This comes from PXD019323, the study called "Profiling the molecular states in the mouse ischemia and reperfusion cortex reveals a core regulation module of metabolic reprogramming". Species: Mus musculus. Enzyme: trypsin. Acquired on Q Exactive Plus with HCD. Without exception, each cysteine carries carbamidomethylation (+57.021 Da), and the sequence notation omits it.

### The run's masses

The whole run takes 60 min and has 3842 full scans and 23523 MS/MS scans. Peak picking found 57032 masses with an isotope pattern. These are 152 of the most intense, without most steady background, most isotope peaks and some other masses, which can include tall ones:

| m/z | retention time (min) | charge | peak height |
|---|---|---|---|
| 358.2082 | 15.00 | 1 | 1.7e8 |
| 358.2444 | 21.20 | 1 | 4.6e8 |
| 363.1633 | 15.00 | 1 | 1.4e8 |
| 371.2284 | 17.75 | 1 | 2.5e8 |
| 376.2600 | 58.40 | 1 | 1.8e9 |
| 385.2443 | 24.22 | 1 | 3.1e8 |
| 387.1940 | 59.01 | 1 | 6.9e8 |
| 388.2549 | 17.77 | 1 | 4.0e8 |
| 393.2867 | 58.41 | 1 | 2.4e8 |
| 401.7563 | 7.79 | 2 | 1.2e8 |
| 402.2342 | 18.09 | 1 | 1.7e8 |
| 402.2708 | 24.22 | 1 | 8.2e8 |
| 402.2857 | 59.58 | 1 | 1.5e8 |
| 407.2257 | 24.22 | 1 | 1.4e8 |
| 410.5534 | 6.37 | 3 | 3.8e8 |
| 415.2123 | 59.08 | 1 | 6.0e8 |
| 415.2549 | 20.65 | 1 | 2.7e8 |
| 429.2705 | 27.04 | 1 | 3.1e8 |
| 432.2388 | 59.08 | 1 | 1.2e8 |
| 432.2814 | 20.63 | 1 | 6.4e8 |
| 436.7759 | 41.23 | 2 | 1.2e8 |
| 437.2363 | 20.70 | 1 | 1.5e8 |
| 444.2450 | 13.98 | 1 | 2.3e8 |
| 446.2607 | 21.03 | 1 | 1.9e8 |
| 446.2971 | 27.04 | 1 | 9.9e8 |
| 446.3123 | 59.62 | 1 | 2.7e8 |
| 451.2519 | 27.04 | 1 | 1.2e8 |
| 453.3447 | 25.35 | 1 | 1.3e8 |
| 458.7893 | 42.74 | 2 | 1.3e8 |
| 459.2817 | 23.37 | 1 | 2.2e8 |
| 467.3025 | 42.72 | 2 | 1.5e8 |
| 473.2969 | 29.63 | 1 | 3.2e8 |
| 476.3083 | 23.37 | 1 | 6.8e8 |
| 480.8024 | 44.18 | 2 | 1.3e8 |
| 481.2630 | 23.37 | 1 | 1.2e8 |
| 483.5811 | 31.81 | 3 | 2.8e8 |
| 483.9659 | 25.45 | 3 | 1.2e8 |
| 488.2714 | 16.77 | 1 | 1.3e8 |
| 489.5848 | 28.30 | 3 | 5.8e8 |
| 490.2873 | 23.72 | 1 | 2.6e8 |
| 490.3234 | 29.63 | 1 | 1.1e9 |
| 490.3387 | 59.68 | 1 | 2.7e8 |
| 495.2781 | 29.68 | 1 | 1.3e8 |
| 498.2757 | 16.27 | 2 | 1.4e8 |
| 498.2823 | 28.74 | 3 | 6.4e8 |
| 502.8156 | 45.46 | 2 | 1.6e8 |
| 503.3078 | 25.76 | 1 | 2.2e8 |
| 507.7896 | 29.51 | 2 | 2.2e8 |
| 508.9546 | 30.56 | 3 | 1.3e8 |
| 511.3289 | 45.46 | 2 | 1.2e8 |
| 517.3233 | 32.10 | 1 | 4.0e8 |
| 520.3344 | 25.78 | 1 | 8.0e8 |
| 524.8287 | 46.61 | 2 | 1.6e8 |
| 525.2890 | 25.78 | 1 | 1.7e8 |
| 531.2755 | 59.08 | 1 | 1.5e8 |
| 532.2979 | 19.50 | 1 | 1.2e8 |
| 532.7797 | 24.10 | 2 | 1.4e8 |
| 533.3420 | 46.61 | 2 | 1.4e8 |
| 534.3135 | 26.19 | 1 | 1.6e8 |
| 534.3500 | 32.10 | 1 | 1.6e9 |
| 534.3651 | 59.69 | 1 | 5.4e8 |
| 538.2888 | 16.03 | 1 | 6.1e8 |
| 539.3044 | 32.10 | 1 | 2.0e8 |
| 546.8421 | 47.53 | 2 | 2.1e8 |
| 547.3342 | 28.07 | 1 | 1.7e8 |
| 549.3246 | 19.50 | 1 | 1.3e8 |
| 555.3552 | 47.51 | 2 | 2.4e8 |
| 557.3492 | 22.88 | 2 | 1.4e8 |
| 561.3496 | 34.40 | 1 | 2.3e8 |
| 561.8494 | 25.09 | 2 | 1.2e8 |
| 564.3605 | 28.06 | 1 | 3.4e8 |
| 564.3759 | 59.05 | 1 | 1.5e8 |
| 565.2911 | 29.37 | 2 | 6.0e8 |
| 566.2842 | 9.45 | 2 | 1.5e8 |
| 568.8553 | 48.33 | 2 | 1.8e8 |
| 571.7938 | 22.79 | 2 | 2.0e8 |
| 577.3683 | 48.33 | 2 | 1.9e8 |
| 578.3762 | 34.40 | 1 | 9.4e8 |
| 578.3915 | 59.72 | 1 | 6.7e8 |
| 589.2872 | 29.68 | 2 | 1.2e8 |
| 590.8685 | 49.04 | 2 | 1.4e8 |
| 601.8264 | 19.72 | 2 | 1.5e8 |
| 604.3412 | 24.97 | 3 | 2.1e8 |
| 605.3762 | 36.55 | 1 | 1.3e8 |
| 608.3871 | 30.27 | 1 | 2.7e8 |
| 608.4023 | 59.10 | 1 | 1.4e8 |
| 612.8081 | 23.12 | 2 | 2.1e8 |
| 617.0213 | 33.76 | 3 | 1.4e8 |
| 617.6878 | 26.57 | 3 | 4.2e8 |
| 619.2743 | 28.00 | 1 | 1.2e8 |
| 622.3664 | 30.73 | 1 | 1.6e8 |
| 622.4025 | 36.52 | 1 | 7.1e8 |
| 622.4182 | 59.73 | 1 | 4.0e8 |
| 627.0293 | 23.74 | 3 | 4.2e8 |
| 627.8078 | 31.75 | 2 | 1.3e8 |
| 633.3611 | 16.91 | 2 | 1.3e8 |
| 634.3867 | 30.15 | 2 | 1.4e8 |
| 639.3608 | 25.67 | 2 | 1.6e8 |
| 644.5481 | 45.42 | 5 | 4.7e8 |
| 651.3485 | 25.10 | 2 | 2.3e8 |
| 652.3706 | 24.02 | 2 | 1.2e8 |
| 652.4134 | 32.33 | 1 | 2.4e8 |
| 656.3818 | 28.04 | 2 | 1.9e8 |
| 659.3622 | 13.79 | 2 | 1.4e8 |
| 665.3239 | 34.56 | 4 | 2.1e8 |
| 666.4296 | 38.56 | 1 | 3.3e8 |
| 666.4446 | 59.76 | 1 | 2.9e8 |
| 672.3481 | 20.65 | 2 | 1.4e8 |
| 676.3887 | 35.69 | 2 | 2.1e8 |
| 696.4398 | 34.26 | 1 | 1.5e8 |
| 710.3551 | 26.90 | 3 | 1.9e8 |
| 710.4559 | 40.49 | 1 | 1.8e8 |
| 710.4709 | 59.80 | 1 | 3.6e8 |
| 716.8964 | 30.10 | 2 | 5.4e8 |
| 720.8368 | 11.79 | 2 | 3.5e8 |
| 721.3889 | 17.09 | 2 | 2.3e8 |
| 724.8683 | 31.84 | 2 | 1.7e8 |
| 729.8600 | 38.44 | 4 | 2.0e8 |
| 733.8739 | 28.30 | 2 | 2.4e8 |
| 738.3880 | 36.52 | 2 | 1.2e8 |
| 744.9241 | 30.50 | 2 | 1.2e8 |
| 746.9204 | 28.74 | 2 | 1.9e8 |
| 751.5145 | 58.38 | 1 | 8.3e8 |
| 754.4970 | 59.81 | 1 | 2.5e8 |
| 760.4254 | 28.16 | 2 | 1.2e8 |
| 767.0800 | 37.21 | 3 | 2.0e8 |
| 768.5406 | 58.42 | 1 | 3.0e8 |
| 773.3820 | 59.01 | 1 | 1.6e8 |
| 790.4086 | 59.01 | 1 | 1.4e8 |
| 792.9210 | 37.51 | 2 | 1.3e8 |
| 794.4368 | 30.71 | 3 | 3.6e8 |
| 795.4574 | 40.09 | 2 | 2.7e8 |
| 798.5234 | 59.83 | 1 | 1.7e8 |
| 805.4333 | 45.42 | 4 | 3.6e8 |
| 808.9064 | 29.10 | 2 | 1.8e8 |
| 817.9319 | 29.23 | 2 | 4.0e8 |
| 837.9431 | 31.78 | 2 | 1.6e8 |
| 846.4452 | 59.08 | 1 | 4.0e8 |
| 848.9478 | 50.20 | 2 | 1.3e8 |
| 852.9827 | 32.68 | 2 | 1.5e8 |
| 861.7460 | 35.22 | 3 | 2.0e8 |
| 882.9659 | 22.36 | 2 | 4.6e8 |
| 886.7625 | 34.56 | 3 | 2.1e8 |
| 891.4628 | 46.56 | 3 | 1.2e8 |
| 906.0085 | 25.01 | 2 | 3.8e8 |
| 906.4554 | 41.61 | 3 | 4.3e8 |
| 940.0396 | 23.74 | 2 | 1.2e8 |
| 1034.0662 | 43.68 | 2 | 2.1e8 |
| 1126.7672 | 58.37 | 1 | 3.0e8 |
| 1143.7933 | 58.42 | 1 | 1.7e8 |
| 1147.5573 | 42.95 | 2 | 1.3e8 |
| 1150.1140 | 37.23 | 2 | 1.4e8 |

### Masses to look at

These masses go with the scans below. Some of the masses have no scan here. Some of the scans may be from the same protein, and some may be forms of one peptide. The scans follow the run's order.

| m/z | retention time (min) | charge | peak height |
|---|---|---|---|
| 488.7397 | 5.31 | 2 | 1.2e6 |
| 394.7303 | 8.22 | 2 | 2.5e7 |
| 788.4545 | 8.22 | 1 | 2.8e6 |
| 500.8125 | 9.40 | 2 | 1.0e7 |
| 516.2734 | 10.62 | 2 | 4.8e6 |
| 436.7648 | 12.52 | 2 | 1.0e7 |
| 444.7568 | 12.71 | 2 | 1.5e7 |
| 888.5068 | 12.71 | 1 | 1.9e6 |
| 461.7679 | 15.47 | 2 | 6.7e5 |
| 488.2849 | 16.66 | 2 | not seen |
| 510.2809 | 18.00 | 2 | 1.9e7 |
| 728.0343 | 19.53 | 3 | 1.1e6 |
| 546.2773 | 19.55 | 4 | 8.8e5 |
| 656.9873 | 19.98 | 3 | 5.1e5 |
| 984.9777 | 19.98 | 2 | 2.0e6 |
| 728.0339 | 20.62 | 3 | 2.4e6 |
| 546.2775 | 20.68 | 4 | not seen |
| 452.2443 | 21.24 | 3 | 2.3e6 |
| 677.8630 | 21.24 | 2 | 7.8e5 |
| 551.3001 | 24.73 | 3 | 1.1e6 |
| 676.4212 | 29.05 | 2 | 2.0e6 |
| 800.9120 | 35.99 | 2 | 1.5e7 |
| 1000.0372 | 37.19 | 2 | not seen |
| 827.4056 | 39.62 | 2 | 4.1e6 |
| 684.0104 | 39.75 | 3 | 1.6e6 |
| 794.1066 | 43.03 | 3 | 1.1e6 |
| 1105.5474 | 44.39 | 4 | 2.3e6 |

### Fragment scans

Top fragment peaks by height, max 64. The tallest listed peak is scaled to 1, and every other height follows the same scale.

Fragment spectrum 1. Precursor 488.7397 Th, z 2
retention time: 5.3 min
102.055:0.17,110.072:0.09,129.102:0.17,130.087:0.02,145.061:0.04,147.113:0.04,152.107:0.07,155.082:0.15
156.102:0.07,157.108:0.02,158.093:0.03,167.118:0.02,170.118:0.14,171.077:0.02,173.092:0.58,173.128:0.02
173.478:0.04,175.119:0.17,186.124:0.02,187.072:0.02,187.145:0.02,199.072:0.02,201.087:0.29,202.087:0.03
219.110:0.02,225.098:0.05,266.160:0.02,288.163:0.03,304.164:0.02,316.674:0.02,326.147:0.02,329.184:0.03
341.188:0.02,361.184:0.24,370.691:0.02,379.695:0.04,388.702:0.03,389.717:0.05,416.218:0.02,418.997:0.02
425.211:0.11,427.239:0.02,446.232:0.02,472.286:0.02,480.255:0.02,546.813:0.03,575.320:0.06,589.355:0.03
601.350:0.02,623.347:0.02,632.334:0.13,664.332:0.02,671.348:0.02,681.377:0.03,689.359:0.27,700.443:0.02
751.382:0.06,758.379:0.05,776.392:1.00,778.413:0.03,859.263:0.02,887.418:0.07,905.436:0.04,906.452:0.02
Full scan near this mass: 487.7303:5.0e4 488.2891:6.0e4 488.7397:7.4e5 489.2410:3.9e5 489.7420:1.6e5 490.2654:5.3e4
Proposed peptide: AESGGK(hib)GER
Assignment confidence: 0.90
Fragment annotation:
Imm-E: 102.055
int(SG): 145.061
y1-H2O: 157.108
y1-NH3: 158.093
a2: 173.092
y1: 175.119
int(GE): 187.072
b2: 201.087
y4 2+: 288.163
y2: 304.164
y5 2+: 316.674
int(GGK(hib)): 329.184
y3: 361.184
y7-H2O 2+: 379.695
y7 2+: 388.702
int(SGGK(hib)): 416.218
y4: 575.320
y5: 632.334
y6-H2O: 671.348
y6: 689.359
y7-H2O: 758.379
y7: 776.392
y8-H2O: 887.418
y8: 905.436

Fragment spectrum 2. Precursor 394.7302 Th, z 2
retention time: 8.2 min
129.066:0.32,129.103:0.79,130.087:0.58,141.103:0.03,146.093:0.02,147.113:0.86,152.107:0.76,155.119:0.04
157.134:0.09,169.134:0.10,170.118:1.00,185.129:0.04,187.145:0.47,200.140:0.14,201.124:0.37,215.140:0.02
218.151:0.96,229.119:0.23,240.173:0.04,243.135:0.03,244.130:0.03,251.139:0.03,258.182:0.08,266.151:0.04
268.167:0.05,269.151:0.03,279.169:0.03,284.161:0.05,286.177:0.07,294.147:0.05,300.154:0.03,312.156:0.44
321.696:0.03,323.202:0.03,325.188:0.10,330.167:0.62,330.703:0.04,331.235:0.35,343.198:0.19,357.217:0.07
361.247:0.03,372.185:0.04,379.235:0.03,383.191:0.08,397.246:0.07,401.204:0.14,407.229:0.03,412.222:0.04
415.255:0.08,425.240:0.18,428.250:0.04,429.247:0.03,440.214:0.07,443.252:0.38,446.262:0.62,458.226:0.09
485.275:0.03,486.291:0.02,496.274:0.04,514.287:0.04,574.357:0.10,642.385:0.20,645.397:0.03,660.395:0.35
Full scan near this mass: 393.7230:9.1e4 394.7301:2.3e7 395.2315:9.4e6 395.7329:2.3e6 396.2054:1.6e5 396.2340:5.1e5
Proposed peptide: GAK(hib)DIAK
Assignment confidence: 0.90
Fragment annotation:
b2: 129.066
y1-H2O: 129.103
y1-NH3: 130.087
y1: 147.113
int(IA-CO): 157.134
int(IA): 185.129
y2-H2O: 200.140
y2-NH3: 201.124
y2: 218.151
int(DI): 229.119
int(AK(hib)-CO): 258.182
int(AK(hib)): 286.177
int(DIA): 300.154
y5-H2O 2+: 321.696
b3-H2O: 325.188
int(K(hib)D): 330.167
y5 2+: 330.703
y3: 331.235
b3: 343.198
y6-H2O 2+: 357.217
int(AK(hib)D): 401.204
y4-H2O: 428.250
b4-H2O: 440.214
int(K(hib)DI): 443.252
y4: 446.262
b4: 458.226
int(AK(hib)DI): 514.287
y5-H2O: 642.385
y5: 660.395

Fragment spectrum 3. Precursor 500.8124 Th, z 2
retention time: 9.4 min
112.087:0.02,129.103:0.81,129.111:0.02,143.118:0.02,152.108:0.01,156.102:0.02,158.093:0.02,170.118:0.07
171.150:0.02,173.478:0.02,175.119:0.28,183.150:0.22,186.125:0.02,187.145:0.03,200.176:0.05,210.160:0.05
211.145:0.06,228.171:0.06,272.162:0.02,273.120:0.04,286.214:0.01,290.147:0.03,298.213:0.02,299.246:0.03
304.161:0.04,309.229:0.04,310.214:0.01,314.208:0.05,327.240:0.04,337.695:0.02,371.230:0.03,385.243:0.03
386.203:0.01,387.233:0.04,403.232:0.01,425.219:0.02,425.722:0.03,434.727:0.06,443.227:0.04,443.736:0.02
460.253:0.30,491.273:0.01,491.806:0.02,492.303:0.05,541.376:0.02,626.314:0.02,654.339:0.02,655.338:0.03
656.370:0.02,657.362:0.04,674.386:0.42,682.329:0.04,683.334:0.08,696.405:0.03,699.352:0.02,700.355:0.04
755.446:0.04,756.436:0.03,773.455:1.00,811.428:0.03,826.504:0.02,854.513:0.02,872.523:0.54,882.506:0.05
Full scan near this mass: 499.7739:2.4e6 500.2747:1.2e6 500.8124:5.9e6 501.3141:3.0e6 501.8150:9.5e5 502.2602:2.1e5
Proposed peptide: KVVK(hib)GLDR
Assignment confidence: 0.90
Fragment annotation:
Imm-R-NH3: 112.087
y1-NH3: 158.093
y1: 175.119
a2: 200.176
b2-H2O: 210.160
b2-NH3: 211.145
b2: 228.171
int(K(hib)G): 272.162
y2-NH3: 273.120
int(VK(hib)-CO): 286.214
y2: 290.147
a3: 299.246
b3-H2O: 309.229
b3-NH3: 310.214
int(VK(hib)): 314.208
b3: 327.240
y5 2+: 337.695
int(VK(hib)G): 371.230
int(K(hib)GL): 385.243
y3-NH3: 386.203
y6 2+: 387.233
y3: 403.232
y4-NH3: 443.227
y4: 460.253
parent-H2O 2+: 491.806
parent-NH3 2+: 492.303
b4: 541.376
y5-H2O: 656.370
y5-NH3: 657.362
y5: 674.386
y6-H2O: 755.446
y6: 773.455
b7: 826.504
y7-H2O: 854.513
y7: 872.523

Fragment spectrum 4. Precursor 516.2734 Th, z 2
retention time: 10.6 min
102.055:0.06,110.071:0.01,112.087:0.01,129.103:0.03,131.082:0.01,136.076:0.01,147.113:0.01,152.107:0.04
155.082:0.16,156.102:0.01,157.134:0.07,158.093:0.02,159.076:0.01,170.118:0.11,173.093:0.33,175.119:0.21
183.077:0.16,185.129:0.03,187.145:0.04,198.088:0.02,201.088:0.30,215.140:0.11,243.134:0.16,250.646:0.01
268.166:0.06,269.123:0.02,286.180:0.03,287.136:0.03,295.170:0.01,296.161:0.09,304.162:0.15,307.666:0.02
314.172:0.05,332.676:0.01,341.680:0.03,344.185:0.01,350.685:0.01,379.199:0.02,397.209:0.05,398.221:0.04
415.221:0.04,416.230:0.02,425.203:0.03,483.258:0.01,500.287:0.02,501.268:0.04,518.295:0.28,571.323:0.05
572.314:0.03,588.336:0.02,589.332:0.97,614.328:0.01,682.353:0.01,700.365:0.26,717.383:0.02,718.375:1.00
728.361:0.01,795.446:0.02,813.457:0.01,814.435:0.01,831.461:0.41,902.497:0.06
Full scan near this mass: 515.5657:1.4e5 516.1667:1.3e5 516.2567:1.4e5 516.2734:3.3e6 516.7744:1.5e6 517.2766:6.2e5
Proposed peptide: EALEAK(hib)ER
Assignment confidence: 0.90
Fragment annotation:
a1: 102.055
Imm-R-NH3: 112.087
int(AL-CO): 157.134
y1-NH3: 158.093
a2: 173.093
y1: 175.119
b2-H2O: 183.077
int(AL): 185.129
b2: 201.088
int(LE-CO): 215.140
int(LE): 243.134
a3: 286.180
y2-NH3: 287.136
y4 2+: 295.170
b3-H2O: 296.161
y2: 304.162
b3: 314.172
int(K(hib)E): 344.185
y5-H2O 2+: 350.685
int(EAK(hib)-H2O): 397.209
int(EAK(hib)): 415.221
y6 2+: 416.230
b4-H2O: 425.203
y3-H2O: 500.287
y3-NH3: 501.268
y3: 518.295
y4-H2O: 571.323
y4: 589.332
y5-H2O: 700.365
y5: 718.375
y6-NH3: 814.435
y6: 831.461
y7: 902.497

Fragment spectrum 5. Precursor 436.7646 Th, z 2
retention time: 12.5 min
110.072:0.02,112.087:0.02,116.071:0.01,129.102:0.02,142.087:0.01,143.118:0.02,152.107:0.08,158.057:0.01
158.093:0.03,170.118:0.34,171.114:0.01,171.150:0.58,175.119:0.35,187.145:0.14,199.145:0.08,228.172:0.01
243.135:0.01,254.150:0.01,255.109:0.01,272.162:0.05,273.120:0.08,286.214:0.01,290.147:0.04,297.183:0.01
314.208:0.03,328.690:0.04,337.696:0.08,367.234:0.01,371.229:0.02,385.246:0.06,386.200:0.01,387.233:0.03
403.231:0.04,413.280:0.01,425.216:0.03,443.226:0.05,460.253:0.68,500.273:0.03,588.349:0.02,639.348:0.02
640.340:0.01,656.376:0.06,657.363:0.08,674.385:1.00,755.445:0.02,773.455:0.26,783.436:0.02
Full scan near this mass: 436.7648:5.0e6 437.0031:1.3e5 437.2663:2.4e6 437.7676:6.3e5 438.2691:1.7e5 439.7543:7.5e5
Relative to scan 3, the neutral mass is about 128.10 Da lighter. The peaks in common include scan 3's y1, y2, y3, y4, y5, y5 2+, y6 and y6 2+. Shifted by that mass: scan 3's b3 to 199.145 (b2 here), b4 to 413.280 (b3 here).
Proposed peptide: VVK(hib)GLDR
Assignment confidence: 0.90
Fragment annotation:
Imm-R-NH3: 112.087
int(GL-CO): 143.118
y1-NH3: 158.093
int(GL): 171.114
a2: 171.150
y1: 175.119
b2: 199.145
int(K(hib)G): 272.162
y2-NH3: 273.120
int(VK(hib)-CO): 286.214
y2: 290.147
int(VK(hib)): 314.208
y5-H2O 2+: 328.690
y5 2+: 337.696
int(VK(hib)G): 371.229
int(K(hib)GL): 385.246
y3-NH3: 386.200
y6 2+: 387.233
y3: 403.231
b3: 413.280
y4-NH3: 443.226
y4: 460.253
int(K(hib)GLD): 500.273
y5-H2O: 656.376
y5-NH3: 657.363
y5: 674.385
y6-H2O: 755.445
y6: 773.455

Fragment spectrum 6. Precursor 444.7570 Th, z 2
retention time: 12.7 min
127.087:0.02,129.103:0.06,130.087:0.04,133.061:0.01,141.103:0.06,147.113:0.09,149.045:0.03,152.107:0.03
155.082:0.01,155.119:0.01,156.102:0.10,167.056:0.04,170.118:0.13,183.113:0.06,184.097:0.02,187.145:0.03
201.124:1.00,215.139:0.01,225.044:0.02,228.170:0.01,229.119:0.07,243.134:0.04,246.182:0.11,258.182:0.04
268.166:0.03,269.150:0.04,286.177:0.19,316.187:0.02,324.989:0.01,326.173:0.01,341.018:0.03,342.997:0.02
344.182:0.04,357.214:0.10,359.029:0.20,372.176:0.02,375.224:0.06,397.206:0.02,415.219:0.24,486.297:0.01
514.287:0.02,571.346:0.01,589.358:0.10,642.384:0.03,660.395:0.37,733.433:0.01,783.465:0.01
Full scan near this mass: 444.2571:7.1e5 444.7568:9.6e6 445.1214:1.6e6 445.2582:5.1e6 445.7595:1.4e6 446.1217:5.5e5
Proposed peptide: DIAK(hib)EVK
Assignment confidence: 0.90
Fragment annotation:
y1-H2O: 129.103
y1-NH3: 130.087
y1: 147.113
a2: 201.124
y2-H2O: 228.170
b2: 229.119
y2: 246.182
y4-H2O 2+: 286.177
int(K(hib)E-CO): 316.187
int(K(hib)E-H2O): 326.173
int(K(hib)E): 344.182
y3-H2O: 357.214
y3: 375.224
int(AK(hib)E-H2O): 397.206
int(AK(hib)E): 415.219
b4: 514.287
y4-H2O: 571.346
y4: 589.358
y5-H2O: 642.384
y5: 660.395

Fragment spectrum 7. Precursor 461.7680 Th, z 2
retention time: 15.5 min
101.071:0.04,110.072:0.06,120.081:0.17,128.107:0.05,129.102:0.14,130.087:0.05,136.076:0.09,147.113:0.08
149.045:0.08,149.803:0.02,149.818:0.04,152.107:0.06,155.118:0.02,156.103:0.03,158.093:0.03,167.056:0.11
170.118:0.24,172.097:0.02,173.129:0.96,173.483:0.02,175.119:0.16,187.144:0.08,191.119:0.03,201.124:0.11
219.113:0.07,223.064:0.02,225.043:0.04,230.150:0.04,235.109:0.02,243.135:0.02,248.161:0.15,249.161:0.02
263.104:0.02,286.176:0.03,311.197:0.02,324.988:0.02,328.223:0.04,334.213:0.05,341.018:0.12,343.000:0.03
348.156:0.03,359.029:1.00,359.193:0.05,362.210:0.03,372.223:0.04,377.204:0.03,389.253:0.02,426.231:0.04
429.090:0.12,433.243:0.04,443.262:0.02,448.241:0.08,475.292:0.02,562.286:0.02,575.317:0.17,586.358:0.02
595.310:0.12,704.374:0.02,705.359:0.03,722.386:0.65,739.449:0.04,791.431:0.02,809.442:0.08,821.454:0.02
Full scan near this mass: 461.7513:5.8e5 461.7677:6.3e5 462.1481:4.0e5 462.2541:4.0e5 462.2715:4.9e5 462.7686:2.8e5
Proposed peptide: IK(hib)FAETK
Assignment confidence: 0.90
Fragment annotation:
Imm-F: 120.081
y1-H2O: 129.102
y1-NH3: 130.087
y1: 147.113
y2-H2O: 230.150
y2: 248.161
b2-NH3: 311.197
b2: 328.223
y3-H2O: 359.193
y3: 377.204
y4: 448.241
b3: 475.292
y5: 595.310
y6-H2O: 791.431
y6: 809.442

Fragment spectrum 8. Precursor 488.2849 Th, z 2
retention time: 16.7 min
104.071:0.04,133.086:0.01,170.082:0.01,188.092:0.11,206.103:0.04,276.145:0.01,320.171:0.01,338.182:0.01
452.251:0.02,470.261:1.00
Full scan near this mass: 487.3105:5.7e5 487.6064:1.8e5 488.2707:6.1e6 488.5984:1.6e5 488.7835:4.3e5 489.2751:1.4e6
Proposed peptide: no reliable match

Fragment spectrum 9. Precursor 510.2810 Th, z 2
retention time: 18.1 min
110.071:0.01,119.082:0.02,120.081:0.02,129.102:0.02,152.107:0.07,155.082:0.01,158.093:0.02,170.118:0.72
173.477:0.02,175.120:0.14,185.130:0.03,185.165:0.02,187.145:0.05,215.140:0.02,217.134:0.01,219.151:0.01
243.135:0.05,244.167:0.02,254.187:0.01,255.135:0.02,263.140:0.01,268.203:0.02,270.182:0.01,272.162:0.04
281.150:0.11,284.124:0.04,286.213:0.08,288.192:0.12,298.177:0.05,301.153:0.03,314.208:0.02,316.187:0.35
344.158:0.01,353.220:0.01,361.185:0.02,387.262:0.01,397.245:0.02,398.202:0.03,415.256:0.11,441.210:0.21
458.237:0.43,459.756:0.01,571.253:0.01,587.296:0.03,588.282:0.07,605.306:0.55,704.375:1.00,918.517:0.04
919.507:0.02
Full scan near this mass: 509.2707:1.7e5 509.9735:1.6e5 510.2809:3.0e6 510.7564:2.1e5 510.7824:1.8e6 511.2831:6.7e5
Proposed peptide: TK(hib)VFPGER
Assignment confidence: 0.90
Fragment annotation:
Imm-F: 120.081
int(PG): 155.082
y1-NH3: 158.093
y1: 175.120
int(PGE): 284.124
int(K(hib)V-CO): 286.213
a2: 288.192
b2-H2O: 298.177
int(K(hib)V): 314.208
b2: 316.187
y3-NH3: 344.158
y3: 361.185
a3: 387.262
b3-H2O: 397.245
b3: 415.256
y4-NH3: 441.210
y4: 458.237
y7 2+: 459.756
y5-H2O: 587.296
y5-NH3: 588.282
y5: 605.306
y6: 704.375

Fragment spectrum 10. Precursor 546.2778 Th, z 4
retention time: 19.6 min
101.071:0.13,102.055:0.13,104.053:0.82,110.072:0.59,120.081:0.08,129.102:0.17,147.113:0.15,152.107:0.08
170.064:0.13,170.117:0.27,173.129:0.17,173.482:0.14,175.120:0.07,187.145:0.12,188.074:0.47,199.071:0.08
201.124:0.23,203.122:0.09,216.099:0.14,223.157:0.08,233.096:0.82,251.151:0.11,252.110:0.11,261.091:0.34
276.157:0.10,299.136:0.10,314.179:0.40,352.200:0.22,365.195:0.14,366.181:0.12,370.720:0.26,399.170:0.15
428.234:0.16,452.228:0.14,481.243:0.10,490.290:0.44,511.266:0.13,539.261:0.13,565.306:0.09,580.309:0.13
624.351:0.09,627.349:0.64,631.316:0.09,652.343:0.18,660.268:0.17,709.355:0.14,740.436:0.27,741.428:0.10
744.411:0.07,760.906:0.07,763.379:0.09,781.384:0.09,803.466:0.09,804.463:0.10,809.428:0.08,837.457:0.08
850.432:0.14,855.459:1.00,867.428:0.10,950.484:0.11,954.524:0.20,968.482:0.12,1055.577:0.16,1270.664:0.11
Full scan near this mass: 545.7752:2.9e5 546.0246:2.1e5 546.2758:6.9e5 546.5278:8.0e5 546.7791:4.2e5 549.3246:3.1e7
Proposed peptide: MESSINHISQTVDIHK(hib)EK
Assignment confidence: 0.90
Fragment annotation:
Imm-Q: 101.071
Imm-E: 102.055
Imm-M: 104.053
Imm-H: 110.072
y1-H2O: 129.102
y1: 147.113
int(SI-CO): 173.129
int(SI): 201.124
int(SQ): 216.099
int(HI-CO): 223.157
a2: 233.096
int(HI): 251.151
int(NH): 252.110
b2: 261.091
y2: 276.157
y4 2+: 314.179
int(HK(hib)): 352.200
int(INH): 365.195
int(DIH): 366.181
y5 2+: 370.720
y6 2+: 428.234
int(SINH): 452.228
int(HK(hib)E): 481.243
y3: 490.290
int(DIHK(hib)): 580.309
y4: 627.349
y5: 740.436
y12 2+: 760.906
y13-NH3 2+: 809.428
y6-H2O: 837.457
y6: 855.459
y7: 954.524
y8: 1055.577
y10: 1270.664

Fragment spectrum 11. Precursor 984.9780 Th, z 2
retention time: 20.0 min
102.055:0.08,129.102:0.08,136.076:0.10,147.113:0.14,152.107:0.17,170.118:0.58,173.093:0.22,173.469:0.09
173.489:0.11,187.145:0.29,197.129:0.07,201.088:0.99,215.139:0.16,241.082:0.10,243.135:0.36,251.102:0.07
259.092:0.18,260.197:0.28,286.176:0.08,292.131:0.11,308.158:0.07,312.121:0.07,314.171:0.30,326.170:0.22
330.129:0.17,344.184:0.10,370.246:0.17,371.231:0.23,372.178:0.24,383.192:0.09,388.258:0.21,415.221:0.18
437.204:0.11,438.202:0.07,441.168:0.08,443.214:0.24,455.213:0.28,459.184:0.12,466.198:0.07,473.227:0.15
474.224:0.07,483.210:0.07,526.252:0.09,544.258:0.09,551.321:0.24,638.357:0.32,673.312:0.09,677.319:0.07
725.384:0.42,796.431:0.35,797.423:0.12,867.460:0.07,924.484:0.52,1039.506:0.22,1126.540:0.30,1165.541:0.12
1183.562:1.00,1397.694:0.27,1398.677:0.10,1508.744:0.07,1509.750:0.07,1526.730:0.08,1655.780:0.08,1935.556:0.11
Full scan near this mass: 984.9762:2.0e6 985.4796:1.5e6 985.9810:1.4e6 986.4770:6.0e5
Proposed peptide: AEIEEK(hib)GSDGAASSYQLK
Assignment confidence: 0.90
Fragment annotation:
Imm-E: 102.055
y1-H2O: 129.102
Imm-Y: 136.076
y1: 147.113
a2: 173.093
b2: 201.088
int(EI-CO): 215.139
int(EE-H2O): 241.082
int(EI): 243.135
int(SY): 251.102
int(EE): 259.092
y2: 260.197
a3: 286.176
int(YQ): 292.131
b3: 314.171
int(EK(hib)-H2O): 326.170
int(EK(hib)): 344.184
y3-H2O: 370.246
y3-NH3: 371.231
int(EIE): 372.178
y3: 388.258
a4: 415.221
b4: 443.214
int(EEK(hib)-H2O): 455.213
int(SSYQ): 466.198
int(EEK(hib)): 473.227
int(K(hib)GSD): 474.224
y4: 551.321
y5: 638.357
y6: 725.384
y7: 796.431
y8: 867.460
y9: 924.484
y10: 1039.506
y11: 1126.540
y12-H2O: 1165.541
y12: 1183.562
y13: 1397.694
y14: 1526.730
y15: 1655.780

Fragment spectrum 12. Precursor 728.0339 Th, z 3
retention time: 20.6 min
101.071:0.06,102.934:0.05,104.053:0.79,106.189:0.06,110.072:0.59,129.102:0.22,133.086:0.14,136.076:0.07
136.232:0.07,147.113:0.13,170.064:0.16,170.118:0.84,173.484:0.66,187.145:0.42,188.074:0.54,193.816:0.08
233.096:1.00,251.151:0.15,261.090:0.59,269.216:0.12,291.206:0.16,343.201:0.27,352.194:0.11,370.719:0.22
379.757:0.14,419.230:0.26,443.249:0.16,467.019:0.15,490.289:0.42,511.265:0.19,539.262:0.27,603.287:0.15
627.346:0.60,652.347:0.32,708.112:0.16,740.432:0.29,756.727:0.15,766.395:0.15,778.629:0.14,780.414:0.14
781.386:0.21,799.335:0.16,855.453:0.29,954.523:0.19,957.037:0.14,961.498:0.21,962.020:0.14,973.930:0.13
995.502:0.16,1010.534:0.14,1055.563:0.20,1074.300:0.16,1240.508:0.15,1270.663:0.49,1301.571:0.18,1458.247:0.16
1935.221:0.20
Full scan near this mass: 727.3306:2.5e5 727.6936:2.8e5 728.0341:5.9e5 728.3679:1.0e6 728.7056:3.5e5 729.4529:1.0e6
The same neutral mass as scan 10, in a different charge state. Shared peaks include that scan's y3, y4, y5, y5 2+, y6, y7, y8 and y10.
Proposed peptide: MESSINHISQTVDIHK(hib)EK
Assignment confidence: 0.90
Fragment annotation:
Imm-Q: 101.071
Imm-M: 104.053
Imm-H: 110.072
y1-H2O: 129.102
y1: 147.113
a2: 233.096
int(HI): 251.151
b2: 261.090
int(HK(hib)): 352.194
y5 2+: 370.719
y6-H2O 2+: 419.230
y3: 490.289
y4: 627.346
y5: 740.432
b7: 799.335
y6: 855.453
y7: 954.523
y16 2+: 961.498
y8: 1055.563
y10: 1270.663

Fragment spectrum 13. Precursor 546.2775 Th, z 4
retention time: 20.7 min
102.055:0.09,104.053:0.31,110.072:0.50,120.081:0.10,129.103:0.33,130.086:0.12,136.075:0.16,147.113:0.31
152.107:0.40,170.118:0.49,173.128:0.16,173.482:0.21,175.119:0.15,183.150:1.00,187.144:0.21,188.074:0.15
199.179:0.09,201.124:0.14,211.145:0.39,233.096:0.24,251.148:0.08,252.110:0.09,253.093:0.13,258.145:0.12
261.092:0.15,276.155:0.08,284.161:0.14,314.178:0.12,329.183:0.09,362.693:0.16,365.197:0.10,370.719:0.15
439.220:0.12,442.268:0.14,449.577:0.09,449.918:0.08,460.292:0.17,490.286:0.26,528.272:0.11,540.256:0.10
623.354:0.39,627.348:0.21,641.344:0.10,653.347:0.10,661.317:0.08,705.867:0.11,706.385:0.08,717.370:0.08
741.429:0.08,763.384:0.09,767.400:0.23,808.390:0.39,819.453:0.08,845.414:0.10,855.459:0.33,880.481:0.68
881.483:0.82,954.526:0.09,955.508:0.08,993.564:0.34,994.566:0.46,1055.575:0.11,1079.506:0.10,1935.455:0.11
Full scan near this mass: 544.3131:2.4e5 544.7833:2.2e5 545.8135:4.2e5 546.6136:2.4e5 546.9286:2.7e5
The same neutral mass as scan 12, at another charge and at about the same time. The peaks in common include scan 12's b2, y1, y3, y4, y5 2+, y6, y7 and y8.
Proposed peptide: MESSINHISQTVDIHK(hib)EK
Assignment confidence: 0.90
Fragment annotation:
Imm-E: 102.055
Imm-M: 104.053
Imm-H: 110.072
y1-H2O: 129.103
y1-NH3: 130.086
y1: 147.113
a2: 233.096
y2-H2O: 258.145
b2: 261.092
y2: 276.155
y4 2+: 314.178
int(ISQ): 329.183
int(INH): 365.197
y5 2+: 370.719
y3: 490.286
y4: 627.348
y16 3+: 641.344
y6: 855.459
y7: 954.526
y8: 1055.575

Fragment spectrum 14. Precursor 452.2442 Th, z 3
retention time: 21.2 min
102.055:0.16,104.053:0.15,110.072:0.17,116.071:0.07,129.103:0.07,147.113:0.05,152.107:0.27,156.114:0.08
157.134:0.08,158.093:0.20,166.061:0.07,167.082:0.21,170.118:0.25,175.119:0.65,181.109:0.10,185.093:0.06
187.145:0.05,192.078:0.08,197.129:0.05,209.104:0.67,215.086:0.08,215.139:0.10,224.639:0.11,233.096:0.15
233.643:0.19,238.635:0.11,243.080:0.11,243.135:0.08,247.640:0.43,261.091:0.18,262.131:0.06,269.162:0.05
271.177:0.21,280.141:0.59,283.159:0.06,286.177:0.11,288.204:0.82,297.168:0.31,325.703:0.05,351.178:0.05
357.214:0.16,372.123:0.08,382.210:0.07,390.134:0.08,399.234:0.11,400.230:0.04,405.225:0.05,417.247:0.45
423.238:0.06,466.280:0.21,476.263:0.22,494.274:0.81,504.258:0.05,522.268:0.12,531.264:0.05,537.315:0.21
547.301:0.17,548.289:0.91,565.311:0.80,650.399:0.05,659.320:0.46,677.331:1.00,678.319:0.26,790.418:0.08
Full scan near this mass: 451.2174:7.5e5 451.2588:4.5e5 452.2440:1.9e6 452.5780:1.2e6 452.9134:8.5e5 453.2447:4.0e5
Proposed peptide: AHAK(hib)AIEMELR
Assignment confidence: 0.90
Fragment annotation:
Imm-E: 102.055
Imm-M: 104.053
Imm-H: 110.072
y1-NH3: 158.093
y1: 175.119
a2: 181.109
b2: 209.104
int(IE-CO): 215.139
int(EM-CO): 233.096
b4-H2O 2+: 238.635
int(EM-H2O): 243.080
int(IE): 243.135
b4 2+: 247.640
int(EM): 261.091
b3-H2O: 262.131
y2-NH3: 271.177
b3: 280.141
b5 2+: 283.159
int(AK(hib)): 286.177
y2: 288.204
int(AK(hib)A): 357.214
int(EME-H2O): 372.123
int(EME): 390.134
y3-H2O: 399.234
y3: 417.247
int(HAK(hib)): 423.238
a4: 466.280
b4-H2O: 476.263
b4: 494.274
y4-NH3: 531.264
a5: 537.315
b5-H2O: 547.301
y4: 548.289
b5: 565.311
y5-H2O: 659.320
y5: 677.331
y6: 790.418

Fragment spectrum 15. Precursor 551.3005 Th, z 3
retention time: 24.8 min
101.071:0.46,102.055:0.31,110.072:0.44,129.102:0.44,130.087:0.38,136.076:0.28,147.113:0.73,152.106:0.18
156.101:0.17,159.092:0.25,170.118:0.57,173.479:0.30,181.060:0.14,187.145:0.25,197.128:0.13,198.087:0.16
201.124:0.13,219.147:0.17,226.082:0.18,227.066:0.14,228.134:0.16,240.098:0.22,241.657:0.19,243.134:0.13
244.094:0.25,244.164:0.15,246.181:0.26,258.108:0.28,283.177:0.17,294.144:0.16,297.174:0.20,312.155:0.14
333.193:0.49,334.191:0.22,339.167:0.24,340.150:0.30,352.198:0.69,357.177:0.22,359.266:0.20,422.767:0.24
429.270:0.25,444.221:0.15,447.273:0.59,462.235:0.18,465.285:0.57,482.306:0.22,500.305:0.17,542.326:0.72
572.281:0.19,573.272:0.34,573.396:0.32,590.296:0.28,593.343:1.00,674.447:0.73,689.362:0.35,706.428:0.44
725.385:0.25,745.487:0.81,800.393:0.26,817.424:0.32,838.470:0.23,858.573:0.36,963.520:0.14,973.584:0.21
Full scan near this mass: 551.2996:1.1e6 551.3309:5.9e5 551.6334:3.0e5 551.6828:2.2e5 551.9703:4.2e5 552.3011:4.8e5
Proposed peptide: HK(hib)IQLEQVQEWK
Assignment confidence: 0.90
Fragment annotation:
Imm-Q: 101.071
Imm-E: 102.055
Imm-H: 110.072
y1-H2O: 129.102
y1-NH3: 130.087
y1: 147.113
Imm-W: 159.092
int(QV): 228.134
int(EQ-H2O): 240.098
int(LE): 243.134
int(EQ): 258.108
b4 2+: 297.174
y2: 333.193
b2-H2O: 334.191
int(EQV-H2O): 339.167
b2: 352.198
int(EQV): 357.177
y3-H2O: 444.221
b3-H2O: 447.273
y3: 462.235
b3: 465.285
y4-H2O: 572.281
y4-NH3: 573.272
y4: 590.296
b4: 593.343
y5: 689.362
b5: 706.428
y6-NH3: 800.393
y6: 817.424
b7: 963.520

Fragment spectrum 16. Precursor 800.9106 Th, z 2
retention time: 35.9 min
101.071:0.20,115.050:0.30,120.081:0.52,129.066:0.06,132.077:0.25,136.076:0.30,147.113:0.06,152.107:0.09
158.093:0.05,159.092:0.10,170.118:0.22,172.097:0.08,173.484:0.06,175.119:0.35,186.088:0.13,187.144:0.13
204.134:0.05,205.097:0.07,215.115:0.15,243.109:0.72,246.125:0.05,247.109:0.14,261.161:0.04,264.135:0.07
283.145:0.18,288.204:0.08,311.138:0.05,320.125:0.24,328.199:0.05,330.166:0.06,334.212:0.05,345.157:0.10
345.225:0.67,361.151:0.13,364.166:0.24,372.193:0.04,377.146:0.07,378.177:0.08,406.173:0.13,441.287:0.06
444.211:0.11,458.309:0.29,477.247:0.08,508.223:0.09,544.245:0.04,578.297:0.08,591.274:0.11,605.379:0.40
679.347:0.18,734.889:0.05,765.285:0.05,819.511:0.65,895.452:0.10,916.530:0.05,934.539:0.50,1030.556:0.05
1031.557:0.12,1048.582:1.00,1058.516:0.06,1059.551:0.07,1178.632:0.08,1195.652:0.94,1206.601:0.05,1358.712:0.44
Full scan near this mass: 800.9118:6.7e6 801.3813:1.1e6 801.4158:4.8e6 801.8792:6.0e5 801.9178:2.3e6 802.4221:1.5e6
Proposed peptide: GGQYFNDK(hib)FIGLR
Assignment confidence: 0.90
Fragment annotation:
Imm-Q: 101.071
b2: 115.050
Imm-F: 120.081
Imm-Y: 136.076
y1-NH3: 158.093
y1: 175.119
int(GQ): 186.088
a3: 215.115
b3: 243.109
int(FI): 261.161
int(YF-CO): 283.145
y2: 288.204
int(YF): 311.138
y3-NH3: 328.199
int(DK(hib)): 330.166
y3: 345.225
int(FND): 377.146
a4: 378.177
b4: 406.173
y4-NH3: 441.287
int(NDK(hib)): 444.211
y4: 458.309
y5: 605.379
y11-H2O 2+: 734.889
b7-NH3: 765.285
y6: 819.511
y7-H2O: 916.530
y7: 934.539
y8-NH3: 1031.557
y8: 1048.582
y9-NH3: 1178.632
y9: 1195.652
y10: 1358.712

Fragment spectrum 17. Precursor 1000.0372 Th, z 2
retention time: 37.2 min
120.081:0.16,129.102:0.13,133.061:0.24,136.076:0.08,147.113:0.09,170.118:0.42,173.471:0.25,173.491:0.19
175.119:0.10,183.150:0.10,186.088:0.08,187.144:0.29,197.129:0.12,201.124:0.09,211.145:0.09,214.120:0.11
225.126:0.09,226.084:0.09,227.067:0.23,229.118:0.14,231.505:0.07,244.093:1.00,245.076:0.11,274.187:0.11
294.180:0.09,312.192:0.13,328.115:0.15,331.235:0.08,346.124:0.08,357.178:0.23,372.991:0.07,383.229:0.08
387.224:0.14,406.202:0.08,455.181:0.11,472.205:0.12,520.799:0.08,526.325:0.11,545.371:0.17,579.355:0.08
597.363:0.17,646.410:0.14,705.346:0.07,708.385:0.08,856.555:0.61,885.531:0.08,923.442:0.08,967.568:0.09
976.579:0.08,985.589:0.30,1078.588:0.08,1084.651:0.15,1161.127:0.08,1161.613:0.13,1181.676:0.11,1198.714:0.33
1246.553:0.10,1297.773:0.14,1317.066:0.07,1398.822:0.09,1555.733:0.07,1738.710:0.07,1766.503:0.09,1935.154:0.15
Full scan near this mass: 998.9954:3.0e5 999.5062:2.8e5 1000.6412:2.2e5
Proposed peptide: DQLDETVNVEPLTK(hib)AIK
Assignment confidence: 0.90
Fragment annotation:
y1-H2O: 129.102
y1: 147.113
int(PL-CO): 183.150
int(TV): 201.124
int(PL): 211.145
int(VN): 214.120
b2-H2O: 226.084
b2-NH3: 227.067
int(LD): 229.118
b2: 244.093
int(DE): 245.076
int(PLT-H2O): 294.180
int(PLT): 312.192
int(DET-H2O): 328.115
y3: 331.235
int(DET): 346.124
b3: 357.178
int(TK(hib)A): 387.224
b4-NH3: 455.181
b4: 472.205
int(PLTK(hib)): 526.325
y4: 545.371
int(PLTK(hib)A): 597.363
y5: 646.410
y7: 856.555
y8-H2O: 967.568
y8: 985.589
y9: 1084.651
y10-NH3: 1181.676
y10: 1198.714
y11: 1297.773
y12: 1398.822

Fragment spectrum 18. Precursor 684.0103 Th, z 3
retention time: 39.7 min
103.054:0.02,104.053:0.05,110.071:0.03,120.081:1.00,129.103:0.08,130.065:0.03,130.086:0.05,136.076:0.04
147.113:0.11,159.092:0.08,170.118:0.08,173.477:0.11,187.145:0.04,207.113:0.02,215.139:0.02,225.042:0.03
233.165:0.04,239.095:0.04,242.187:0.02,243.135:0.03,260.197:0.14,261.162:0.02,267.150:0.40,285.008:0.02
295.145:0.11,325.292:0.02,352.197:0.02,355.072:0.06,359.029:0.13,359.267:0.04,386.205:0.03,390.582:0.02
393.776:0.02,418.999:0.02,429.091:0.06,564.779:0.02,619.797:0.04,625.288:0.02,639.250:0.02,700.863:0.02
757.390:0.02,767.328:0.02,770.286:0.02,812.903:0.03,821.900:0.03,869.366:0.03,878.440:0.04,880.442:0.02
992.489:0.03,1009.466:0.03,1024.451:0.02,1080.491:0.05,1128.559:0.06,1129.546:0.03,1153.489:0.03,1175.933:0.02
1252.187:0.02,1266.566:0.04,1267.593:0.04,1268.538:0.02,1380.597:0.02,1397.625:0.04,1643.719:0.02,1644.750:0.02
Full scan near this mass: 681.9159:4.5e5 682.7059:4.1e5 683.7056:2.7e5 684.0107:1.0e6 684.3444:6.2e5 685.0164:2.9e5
Proposed peptide: FFLENGK(hib)HDEAWMVLK
Assignment confidence: 0.40
Fragment annotation:
Imm-M: 104.053
Imm-H: 110.071
Imm-F: 120.081
y1-H2O: 129.103
y1-NH3: 130.086
y1: 147.113
Imm-W: 159.092
int(LE-CO): 215.139
int(FL-CO): 233.165
y2-H2O: 242.187
int(LE): 243.135
y2: 260.197
int(FL): 261.162
a2: 267.150
b2: 295.145
int(K(hib)H): 352.197
y3: 359.267
int(NGK(hib)): 386.205
y9 2+: 564.779
y13-H2O 2+: 812.903
y13 2+: 821.900
y14 2+: 878.440
y9: 1128.559

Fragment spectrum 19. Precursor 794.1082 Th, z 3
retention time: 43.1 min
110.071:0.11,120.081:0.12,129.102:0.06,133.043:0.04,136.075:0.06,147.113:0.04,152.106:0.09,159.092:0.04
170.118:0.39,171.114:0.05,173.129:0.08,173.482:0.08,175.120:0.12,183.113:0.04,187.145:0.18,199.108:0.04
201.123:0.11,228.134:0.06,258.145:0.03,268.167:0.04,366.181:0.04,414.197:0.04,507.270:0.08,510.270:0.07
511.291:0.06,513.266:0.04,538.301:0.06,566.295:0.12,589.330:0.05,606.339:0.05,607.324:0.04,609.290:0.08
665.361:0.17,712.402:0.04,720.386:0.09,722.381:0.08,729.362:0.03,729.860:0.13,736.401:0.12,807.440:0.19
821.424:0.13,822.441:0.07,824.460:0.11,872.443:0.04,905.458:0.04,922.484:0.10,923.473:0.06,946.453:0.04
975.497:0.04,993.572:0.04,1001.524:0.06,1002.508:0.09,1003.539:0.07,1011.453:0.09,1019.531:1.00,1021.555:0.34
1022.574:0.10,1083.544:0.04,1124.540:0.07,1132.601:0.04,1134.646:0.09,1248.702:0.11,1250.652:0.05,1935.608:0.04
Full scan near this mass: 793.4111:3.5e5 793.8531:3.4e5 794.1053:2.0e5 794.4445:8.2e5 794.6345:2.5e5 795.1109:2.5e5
Proposed peptide: SIVEHVAAK(hib)LNIPTTNVFANR
Assignment confidence: 0.90
Fragment annotation:
Imm-H: 110.071
Imm-F: 120.081
int(VA): 171.114
a2: 173.129
y1: 175.120
b2-H2O: 183.113
int(PT): 199.108
b2: 201.123
int(LN): 228.134
int(VEH): 366.181
int(PTTN): 414.197
y4: 507.270
y9 2+: 510.270
b9 2+: 511.291
int(PTTNV): 513.266
a5: 538.301
b5: 566.295
y5: 606.339
b6: 665.361
y6: 720.386
b7: 736.401
b8: 807.440
y7: 821.424
y8-NH3: 905.458
y8: 922.484
y9-H2O: 1001.524
y9-NH3: 1002.508
y9: 1019.531
y10: 1132.601
b10: 1134.646
b11: 1248.702

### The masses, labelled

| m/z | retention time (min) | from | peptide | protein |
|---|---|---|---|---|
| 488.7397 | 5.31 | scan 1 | AESGGK(hib)GER | Sv2a |
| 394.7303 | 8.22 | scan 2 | GAK(hib)DIAK | Sv2a (or a close relative) |
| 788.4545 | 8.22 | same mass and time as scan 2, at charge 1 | GAK(hib)DIAK | Sv2a (or a close relative) |
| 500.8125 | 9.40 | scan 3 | KVVK(hib)GLDR | Sv2a |
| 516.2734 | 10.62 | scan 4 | EALEAK(hib)ER | Dctn1 |
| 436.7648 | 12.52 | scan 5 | VVK(hib)GLDR | Sv2a |
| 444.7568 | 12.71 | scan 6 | DIAK(hib)EVK | Sv2a (or a close relative) |
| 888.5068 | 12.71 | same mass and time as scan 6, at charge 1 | DIAK(hib)EVK | Sv2a (or a close relative) |
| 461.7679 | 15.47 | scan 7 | IK(hib)FAETK | Dctn1 |
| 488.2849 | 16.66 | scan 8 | unknown | - |
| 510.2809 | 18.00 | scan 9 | TK(hib)VFPGER | Sv2a |
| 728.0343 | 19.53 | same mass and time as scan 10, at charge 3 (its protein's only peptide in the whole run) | MESSINHISQTVDIHK(hib)EK | Abi2 (or a close relative) (rests on one peptide) |
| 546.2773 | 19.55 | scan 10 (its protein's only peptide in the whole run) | MESSINHISQTVDIHK(hib)EK | Abi2 (or a close relative) (rests on one peptide) |
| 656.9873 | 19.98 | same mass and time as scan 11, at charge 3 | AEIEEK(hib)GSDGAASSYQLK | Dctn1 |
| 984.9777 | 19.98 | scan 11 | AEIEEK(hib)GSDGAASSYQLK | Dctn1 |
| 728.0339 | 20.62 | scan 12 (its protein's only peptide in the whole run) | MESSINHISQTVDIHK(hib)EK | Abi2 (or a close relative) (rests on one peptide) |
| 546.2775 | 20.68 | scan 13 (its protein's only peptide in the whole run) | MESSINHISQTVDIHK(hib)EK | Abi2 (or a close relative) (rests on one peptide) |
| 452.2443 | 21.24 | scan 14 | AHAK(hib)AIEMELR | Dctn1 |
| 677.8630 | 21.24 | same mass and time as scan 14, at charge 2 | AHAK(hib)AIEMELR | Dctn1 |
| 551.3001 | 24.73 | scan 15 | HK(hib)IQLEQVQEWK | Dctn1 |
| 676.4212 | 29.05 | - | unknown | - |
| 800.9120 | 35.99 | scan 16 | GGQYFNDK(hib)FIGLR | Sv2a |
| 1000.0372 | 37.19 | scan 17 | DQLDETVNVEPLTK(hib)AIK | Dctn1 |
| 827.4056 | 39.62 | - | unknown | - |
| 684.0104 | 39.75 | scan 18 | FFLENGK(hib)HDEAWMVLK (only a guess) | Sv2a, if the peptide is right |
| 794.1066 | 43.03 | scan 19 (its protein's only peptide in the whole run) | SIVEHVAAK(hib)LNIPTTNVFANR | Psph (rests on one peptide) |
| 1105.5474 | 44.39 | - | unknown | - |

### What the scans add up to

- Scans 1, 2, 3, 5, 6, 9 and 16: 7 peptides of Synaptic vesicle glycoprotein 2A (Sv2a, Q9JIS5). These scans cover residues 14-23, 29-36, 104-112, 484-491 and 508-520 of its 742 residues. 2 of the peptides could also come from a close relative. Scan 18 may belong here too.
- Scans 4, 7, 11, 14, 15 and 17: 6 peptides of Dynactin subunit 1 (Dctn1, O08788). These scans cover residues 251-262, 285-292, 344-361, 557-574 and 709-725 of its 1281 residues.